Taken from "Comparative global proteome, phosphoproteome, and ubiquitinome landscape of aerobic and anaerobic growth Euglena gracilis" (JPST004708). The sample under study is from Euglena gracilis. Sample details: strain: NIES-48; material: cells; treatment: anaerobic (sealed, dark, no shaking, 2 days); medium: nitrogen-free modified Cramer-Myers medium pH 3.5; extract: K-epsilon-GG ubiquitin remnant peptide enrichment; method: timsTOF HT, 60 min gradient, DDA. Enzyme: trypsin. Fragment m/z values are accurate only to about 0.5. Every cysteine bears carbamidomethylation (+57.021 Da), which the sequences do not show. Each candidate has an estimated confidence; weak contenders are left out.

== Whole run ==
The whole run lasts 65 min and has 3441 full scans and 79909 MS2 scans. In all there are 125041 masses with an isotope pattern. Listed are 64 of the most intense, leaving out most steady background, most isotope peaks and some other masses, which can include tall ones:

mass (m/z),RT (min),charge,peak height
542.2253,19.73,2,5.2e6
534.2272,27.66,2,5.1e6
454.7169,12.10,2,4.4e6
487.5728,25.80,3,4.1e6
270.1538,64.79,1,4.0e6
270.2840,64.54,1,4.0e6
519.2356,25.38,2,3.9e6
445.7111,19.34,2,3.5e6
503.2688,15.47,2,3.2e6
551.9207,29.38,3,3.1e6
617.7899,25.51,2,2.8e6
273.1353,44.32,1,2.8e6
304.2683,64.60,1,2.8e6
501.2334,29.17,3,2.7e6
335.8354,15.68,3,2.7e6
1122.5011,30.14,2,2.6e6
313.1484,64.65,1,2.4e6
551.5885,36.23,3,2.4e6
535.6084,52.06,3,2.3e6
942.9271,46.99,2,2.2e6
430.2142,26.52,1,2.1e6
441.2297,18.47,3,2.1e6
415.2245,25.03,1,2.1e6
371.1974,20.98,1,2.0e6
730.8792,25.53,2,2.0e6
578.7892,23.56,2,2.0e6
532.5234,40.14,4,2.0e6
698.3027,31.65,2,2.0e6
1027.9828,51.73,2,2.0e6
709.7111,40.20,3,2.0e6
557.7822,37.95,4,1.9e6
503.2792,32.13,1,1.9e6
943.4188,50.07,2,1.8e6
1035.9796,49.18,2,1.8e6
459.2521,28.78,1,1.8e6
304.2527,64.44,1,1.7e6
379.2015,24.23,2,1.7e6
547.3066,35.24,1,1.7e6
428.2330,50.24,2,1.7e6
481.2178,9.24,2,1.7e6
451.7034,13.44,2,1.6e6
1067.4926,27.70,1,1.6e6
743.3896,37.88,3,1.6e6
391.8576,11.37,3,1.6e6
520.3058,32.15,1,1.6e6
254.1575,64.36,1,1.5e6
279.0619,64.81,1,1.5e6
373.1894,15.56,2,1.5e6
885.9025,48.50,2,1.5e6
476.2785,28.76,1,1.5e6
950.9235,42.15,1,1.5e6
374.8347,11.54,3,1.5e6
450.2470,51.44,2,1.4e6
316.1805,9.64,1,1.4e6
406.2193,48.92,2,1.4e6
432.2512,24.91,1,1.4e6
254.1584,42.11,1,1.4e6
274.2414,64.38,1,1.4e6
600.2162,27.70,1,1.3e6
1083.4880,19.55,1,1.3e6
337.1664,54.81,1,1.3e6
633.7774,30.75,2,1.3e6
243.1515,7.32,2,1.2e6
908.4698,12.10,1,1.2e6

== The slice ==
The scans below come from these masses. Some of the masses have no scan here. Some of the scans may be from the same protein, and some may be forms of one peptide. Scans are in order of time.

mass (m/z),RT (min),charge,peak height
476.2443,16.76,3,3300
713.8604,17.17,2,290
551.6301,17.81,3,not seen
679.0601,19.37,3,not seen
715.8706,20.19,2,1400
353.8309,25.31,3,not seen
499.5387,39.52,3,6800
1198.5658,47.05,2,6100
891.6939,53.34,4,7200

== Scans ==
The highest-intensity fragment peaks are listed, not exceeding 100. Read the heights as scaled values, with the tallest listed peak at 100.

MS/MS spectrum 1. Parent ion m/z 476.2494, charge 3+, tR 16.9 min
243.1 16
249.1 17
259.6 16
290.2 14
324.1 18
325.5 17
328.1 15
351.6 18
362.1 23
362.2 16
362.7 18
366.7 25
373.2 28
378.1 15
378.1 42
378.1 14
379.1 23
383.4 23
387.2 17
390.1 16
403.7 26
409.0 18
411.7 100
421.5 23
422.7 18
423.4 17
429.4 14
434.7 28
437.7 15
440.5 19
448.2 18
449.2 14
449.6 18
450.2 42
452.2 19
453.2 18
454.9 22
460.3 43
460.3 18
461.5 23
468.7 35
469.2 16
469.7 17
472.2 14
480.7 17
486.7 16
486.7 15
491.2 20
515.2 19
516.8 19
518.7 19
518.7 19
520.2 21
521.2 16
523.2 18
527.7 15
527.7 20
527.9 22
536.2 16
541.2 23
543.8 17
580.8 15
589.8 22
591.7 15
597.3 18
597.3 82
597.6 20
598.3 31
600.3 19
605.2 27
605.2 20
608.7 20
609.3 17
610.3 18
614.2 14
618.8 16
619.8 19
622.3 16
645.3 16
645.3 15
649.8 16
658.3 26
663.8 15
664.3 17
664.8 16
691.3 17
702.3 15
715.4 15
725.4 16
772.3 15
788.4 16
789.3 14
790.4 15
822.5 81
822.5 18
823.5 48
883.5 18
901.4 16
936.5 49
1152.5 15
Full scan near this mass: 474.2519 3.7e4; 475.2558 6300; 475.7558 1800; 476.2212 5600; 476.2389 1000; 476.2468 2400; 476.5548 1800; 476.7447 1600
Proposed sequence: TM[Oxidation]ELNPQHSIIK
Estimated confidence: almost certain, 99%
Could also be: nothing close
From: Heat shock protein 90 (Q6WGI6, Euglena gracilis)
Marked peaks: {"249.1": "b2", "351.6": "b6^2+", "373.2": "y3", "378.1": "b3", "411.7": "y7^2+", "460.3": "y4", "468.7": "y8^2+", "491.2": "b4", "527.9": "b9^2+", "589.8": "y10^2+", "597.3": "y5", "605.2": "b5", "702.3": "b6", "725.4": "y6", "822.5": "y7", "936.5": "y8"}

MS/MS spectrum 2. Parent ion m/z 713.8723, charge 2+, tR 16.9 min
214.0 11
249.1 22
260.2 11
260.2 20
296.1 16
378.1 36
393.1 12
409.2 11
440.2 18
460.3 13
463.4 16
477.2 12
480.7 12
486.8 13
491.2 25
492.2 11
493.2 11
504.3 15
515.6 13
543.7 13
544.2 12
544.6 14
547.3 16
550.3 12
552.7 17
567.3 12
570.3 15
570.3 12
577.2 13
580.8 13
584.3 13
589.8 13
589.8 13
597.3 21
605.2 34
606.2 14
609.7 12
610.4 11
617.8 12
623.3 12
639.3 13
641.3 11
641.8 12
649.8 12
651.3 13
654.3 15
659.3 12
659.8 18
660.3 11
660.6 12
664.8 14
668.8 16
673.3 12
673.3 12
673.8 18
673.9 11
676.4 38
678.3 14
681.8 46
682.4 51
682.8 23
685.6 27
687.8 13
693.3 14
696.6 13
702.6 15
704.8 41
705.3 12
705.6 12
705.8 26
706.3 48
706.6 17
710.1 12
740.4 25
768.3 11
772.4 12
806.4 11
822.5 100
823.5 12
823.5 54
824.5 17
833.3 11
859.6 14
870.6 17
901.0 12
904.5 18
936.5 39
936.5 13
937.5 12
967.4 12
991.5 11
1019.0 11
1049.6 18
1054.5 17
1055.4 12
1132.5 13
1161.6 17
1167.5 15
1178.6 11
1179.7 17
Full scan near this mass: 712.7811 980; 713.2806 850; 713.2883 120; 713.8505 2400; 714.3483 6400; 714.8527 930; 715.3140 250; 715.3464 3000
Same neutral mass as scan 1, in a different charge state and at about the same time. Recurring here: scan 1's b3, b4, b5, y4, y5, y7, y8 and y10^2+.
Proposed sequence: TM[Oxidation]ELNPQHSIIK
Estimated confidence: almost certain, 99%
Could also be: nothing close
From: Heat shock protein 90 (Q6WGI6, Euglena gracilis)
Marked peaks: {"249.1": "b2", "260.2": "y2", "378.1": "b3", "460.3": "y4", "491.2": "b4", "492.2": "b4 M+1", "577.2": "a5", "589.8": "y10^2+", "597.3": "y5", "605.2": "b5", "606.2": "b5 M+1", "704.8": "precursor-H2O^2+", "822.5": "y7", "823.5": "y7 M+1", "936.5": "y8", "967.4": "b8", "1049.6": "y9", "1054.5": "b9", "1055.4": "b9 M+1", "1161.6": "y10-NH3", "1167.5": "b10", "1178.6": "y10"}

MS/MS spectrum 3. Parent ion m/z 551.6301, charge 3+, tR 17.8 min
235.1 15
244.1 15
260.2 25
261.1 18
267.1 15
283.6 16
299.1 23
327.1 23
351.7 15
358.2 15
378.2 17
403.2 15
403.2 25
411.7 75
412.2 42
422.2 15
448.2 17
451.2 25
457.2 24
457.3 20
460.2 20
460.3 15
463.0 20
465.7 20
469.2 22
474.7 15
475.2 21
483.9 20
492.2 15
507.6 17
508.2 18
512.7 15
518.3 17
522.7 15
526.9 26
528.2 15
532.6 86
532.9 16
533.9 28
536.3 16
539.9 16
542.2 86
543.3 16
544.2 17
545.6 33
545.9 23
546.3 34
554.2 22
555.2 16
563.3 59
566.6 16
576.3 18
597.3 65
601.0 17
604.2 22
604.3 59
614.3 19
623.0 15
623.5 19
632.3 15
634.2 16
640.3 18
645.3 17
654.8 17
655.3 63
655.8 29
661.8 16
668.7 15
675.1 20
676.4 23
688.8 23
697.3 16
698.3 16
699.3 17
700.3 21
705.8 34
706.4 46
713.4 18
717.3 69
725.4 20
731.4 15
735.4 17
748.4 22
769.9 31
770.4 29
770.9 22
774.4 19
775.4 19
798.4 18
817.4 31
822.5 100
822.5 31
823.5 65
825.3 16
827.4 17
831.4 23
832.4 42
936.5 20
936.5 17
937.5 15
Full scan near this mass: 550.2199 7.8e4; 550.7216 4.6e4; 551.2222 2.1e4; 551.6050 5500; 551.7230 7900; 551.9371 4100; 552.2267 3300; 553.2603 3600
Compared with scan 2, this peptide measures about 226.14 Da heavier. Recurring here: scan 2's y2, y4, y5, y7 and y8. Shifted by that mass: that scan's b2 to 475.2 (b3 here), b3 to 604.3 (b4 here), b4 to 717.3 (b5 here), b5 to 831.4 (b6 here).
Proposed sequence: K[GG]TMELNPQHSIIK
Estimated confidence: almost certain, 99%
Could also be: nothing close
From: Heat shock protein 90 (Q6WGI6, Euglena gracilis)
Marked peaks: {"260.2": "y2", "327.1": "b2-NH3", "411.7": "y7^2+", "457.2": "b3-H2O", "460.3": "y4", "475.2": "b3", "545.6": "precursor-H2O^3+", "597.3": "y5", "604.3": "b4", "655.3": "y11^2+", "699.3": "b5-H2O", "700.3": "b5-NH3", "706.4": "y12^2+", "717.3": "b5", "725.4": "y6", "822.5": "y7", "831.4": "b6", "936.5": "y8"}

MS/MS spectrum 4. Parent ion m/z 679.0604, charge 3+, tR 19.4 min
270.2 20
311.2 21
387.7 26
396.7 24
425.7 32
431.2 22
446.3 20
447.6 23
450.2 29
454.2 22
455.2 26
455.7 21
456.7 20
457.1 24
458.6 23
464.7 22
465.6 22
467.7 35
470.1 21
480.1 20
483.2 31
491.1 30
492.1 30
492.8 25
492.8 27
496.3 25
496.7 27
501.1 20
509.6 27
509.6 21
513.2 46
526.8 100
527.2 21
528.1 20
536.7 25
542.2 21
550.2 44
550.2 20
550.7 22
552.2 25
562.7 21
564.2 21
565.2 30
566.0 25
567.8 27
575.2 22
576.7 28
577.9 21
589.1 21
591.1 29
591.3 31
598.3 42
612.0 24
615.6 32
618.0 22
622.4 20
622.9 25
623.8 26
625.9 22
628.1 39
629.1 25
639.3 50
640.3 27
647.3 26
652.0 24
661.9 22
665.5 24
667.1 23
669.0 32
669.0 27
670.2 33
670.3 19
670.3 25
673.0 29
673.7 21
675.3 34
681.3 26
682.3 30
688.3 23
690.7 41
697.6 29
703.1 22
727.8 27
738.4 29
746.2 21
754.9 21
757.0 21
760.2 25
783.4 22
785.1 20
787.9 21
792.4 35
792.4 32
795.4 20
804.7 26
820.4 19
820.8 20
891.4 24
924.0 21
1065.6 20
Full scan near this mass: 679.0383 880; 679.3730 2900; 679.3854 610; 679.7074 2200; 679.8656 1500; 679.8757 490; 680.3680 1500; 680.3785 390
Proposed sequence: no reliable match

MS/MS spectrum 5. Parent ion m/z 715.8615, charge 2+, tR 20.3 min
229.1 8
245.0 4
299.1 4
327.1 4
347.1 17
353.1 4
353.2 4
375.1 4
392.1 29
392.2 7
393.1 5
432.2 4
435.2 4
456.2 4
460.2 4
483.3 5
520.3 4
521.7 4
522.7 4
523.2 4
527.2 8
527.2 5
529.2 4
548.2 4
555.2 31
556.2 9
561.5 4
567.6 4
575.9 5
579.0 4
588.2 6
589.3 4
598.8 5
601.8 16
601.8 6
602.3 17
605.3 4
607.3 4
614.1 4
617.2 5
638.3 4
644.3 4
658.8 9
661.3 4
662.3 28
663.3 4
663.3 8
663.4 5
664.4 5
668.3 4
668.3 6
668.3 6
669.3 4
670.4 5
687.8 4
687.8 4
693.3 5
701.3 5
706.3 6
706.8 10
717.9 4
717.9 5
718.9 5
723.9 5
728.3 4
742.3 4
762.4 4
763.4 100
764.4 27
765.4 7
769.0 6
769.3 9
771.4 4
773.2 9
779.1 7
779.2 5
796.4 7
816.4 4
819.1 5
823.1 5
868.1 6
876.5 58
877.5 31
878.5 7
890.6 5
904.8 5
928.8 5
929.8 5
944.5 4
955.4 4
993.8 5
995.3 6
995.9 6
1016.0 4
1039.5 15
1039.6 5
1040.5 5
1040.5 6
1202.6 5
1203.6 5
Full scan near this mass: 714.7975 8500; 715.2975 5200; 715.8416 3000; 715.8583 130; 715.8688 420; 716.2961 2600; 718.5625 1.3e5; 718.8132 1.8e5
Proposed sequence: DIYYITGESK[GG]K
Estimated confidence: highly likely, 85%
Could also be: DIYYITGESKK[GG] (less likely, 10%)
Positional isomers that this scan does not fully resolve.
From: Heat shock protein 90 (Q6WGI6, Euglena gracilis)
Marked peaks (top candidate): {"229.1": "b2", "392.1": "b3", "527.2": "a4", "555.2": "b4", "556.2": "b4 M+1", "588.2": "y4-NH3", "602.3": "y9^2+", "605.3": "y4", "644.3": "y5-H2O", "658.8": "y10^2+", "662.3": "y5", "663.3": "y5 M+1", "668.3": "b5", "706.8": "precursor-H2O^2+", "763.4": "y6", "764.4": "y6 M+1", "769.3": "b6", "876.5": "y7", "877.5": "y7 M+1", "955.4": "b8", "1039.5": "y8", "1202.6": "y9"}

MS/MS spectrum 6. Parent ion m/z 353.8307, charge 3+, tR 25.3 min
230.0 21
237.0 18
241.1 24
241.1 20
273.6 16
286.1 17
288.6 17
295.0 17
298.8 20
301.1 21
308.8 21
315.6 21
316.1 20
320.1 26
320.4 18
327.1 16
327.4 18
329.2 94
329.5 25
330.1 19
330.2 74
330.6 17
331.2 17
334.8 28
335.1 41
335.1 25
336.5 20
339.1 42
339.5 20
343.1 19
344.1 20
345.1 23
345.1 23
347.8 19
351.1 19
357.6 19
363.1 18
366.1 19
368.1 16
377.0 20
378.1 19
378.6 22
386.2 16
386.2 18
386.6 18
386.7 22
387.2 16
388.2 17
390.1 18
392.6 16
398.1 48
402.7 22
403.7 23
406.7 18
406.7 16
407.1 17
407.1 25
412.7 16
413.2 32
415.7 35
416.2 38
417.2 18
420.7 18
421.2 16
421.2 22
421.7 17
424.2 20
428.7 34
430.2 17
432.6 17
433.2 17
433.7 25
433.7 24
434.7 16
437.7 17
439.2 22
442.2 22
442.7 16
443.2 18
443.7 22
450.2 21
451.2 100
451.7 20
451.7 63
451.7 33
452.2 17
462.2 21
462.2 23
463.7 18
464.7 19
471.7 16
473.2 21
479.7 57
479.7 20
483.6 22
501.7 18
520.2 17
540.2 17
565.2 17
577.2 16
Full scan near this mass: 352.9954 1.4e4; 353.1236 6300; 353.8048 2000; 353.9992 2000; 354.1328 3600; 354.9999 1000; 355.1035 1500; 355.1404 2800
Proposed sequence: no reliable match

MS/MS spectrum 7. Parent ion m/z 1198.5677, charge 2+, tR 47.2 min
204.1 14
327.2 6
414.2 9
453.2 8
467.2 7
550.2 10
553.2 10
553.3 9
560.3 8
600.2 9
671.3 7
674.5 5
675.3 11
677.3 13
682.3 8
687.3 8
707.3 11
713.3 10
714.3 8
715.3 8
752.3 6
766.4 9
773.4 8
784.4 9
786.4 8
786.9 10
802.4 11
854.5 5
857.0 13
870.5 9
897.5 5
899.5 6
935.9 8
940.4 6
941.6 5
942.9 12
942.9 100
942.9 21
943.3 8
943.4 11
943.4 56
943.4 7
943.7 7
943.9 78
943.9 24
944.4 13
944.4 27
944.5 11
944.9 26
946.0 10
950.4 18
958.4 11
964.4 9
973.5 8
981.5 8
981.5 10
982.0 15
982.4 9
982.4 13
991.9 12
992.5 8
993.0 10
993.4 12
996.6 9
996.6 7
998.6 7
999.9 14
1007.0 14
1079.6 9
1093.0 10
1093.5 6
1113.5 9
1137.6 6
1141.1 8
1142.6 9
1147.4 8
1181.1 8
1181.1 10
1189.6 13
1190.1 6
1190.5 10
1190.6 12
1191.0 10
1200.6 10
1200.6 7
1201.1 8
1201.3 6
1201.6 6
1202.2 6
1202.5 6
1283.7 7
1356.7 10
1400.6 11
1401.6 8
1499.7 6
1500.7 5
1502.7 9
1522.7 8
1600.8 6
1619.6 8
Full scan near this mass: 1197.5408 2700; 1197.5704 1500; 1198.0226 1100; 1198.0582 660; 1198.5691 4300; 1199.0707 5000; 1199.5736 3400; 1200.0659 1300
Proposed sequence: IVNSPCILVTGEYGWSANMER
Estimated confidence: highly likely, 90%
Could also be: nothing close
From: Heat shock protein 90 (Q6WGI6, Euglena gracilis)
Marked peaks: {"327.2": "b3", "414.2": "b4", "671.3": "b6", "707.3": "y6", "766.4": "b7-H2O", "784.4": "b7", "897.5": "b8", "943.9": "y16^2+", "950.4": "y8", "991.9": "y17^2+", "996.6": "b9", "1079.6": "b10-H2O", "1113.5": "y9", "1137.6": "b11-NH3", "1189.6": "precursor-H2O^2+", "1283.7": "b12", "1400.6": "y12", "1401.6": "y12 M+1", "1499.7": "y13", "1500.7": "y13 M+1"}

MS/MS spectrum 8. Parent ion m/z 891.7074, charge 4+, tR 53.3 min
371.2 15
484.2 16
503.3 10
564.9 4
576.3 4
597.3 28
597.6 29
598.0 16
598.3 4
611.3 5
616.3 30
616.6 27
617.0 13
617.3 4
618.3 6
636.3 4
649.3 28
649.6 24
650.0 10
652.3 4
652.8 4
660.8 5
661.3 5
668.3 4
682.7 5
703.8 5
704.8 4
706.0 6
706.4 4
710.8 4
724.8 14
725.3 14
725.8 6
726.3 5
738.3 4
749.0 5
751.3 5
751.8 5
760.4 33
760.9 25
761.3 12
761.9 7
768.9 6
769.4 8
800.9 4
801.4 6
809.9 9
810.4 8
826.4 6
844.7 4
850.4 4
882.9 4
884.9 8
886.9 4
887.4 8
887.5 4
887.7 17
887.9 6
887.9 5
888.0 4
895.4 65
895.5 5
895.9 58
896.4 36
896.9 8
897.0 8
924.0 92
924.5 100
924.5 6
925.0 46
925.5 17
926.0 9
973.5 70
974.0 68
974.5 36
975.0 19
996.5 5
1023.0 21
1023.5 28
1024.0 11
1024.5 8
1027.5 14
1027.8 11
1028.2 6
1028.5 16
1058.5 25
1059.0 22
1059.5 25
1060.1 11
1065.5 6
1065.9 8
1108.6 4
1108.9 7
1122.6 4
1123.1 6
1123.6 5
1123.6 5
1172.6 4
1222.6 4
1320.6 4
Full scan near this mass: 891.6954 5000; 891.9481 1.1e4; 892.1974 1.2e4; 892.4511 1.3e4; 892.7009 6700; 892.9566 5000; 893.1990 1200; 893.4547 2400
Proposed sequence: VRLLDGLQNILPANTN[Deamidated]GWLQDCM[Oxidation]STLLEAYK
Estimated confidence: less likely, 35%
Could also be: nothing close
From: Beta-1,3-glucan phosphorylase (LDP2, A0A8D5B407, Euglena gracilis), if the peptide is right
Marked peaks: {"597.6": "b5", "616.3": "y10^2+", "809.9": "b15^2+", "895.4": "b8", "895.9": "b17^2+", "924.5": "y8", "973.5": "y16^2+"}

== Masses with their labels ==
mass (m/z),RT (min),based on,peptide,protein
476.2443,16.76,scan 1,TM[Oxidation]ELNPQHSIIK,Heat shock protein 90 (Q6WGI6)
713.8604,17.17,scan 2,TM[Oxidation]ELNPQHSIIK,Heat shock protein 90 (Q6WGI6)
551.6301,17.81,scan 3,K[GG]TMELNPQHSIIK,Heat shock protein 90 (Q6WGI6)
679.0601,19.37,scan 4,unassigned,-
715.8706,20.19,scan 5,DIYYITGESK[GG]K (site uncertain),Heat shock protein 90 (Q6WGI6)
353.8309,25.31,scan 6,unassigned,-
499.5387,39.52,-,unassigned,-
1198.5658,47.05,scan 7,IVNSPCILVTGEYGWSANMER,Heat shock protein 90 (Q6WGI6)
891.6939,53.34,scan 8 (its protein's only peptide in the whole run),VRLLDGLQNILPANTN[Deamidated]GWLQDCM[Oxidation]STLLEAYK (only a guess),"LDP2, if the peptide is right (rests on one peptide)"

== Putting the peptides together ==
- Scans 1, 2, 3, 5 and 7: 4 peptides of Heat shock protein 90 (Q6WGI6, Euglena gracilis). These scans cover residues 438-448, 540-560 and 580-592 of its 638 residues.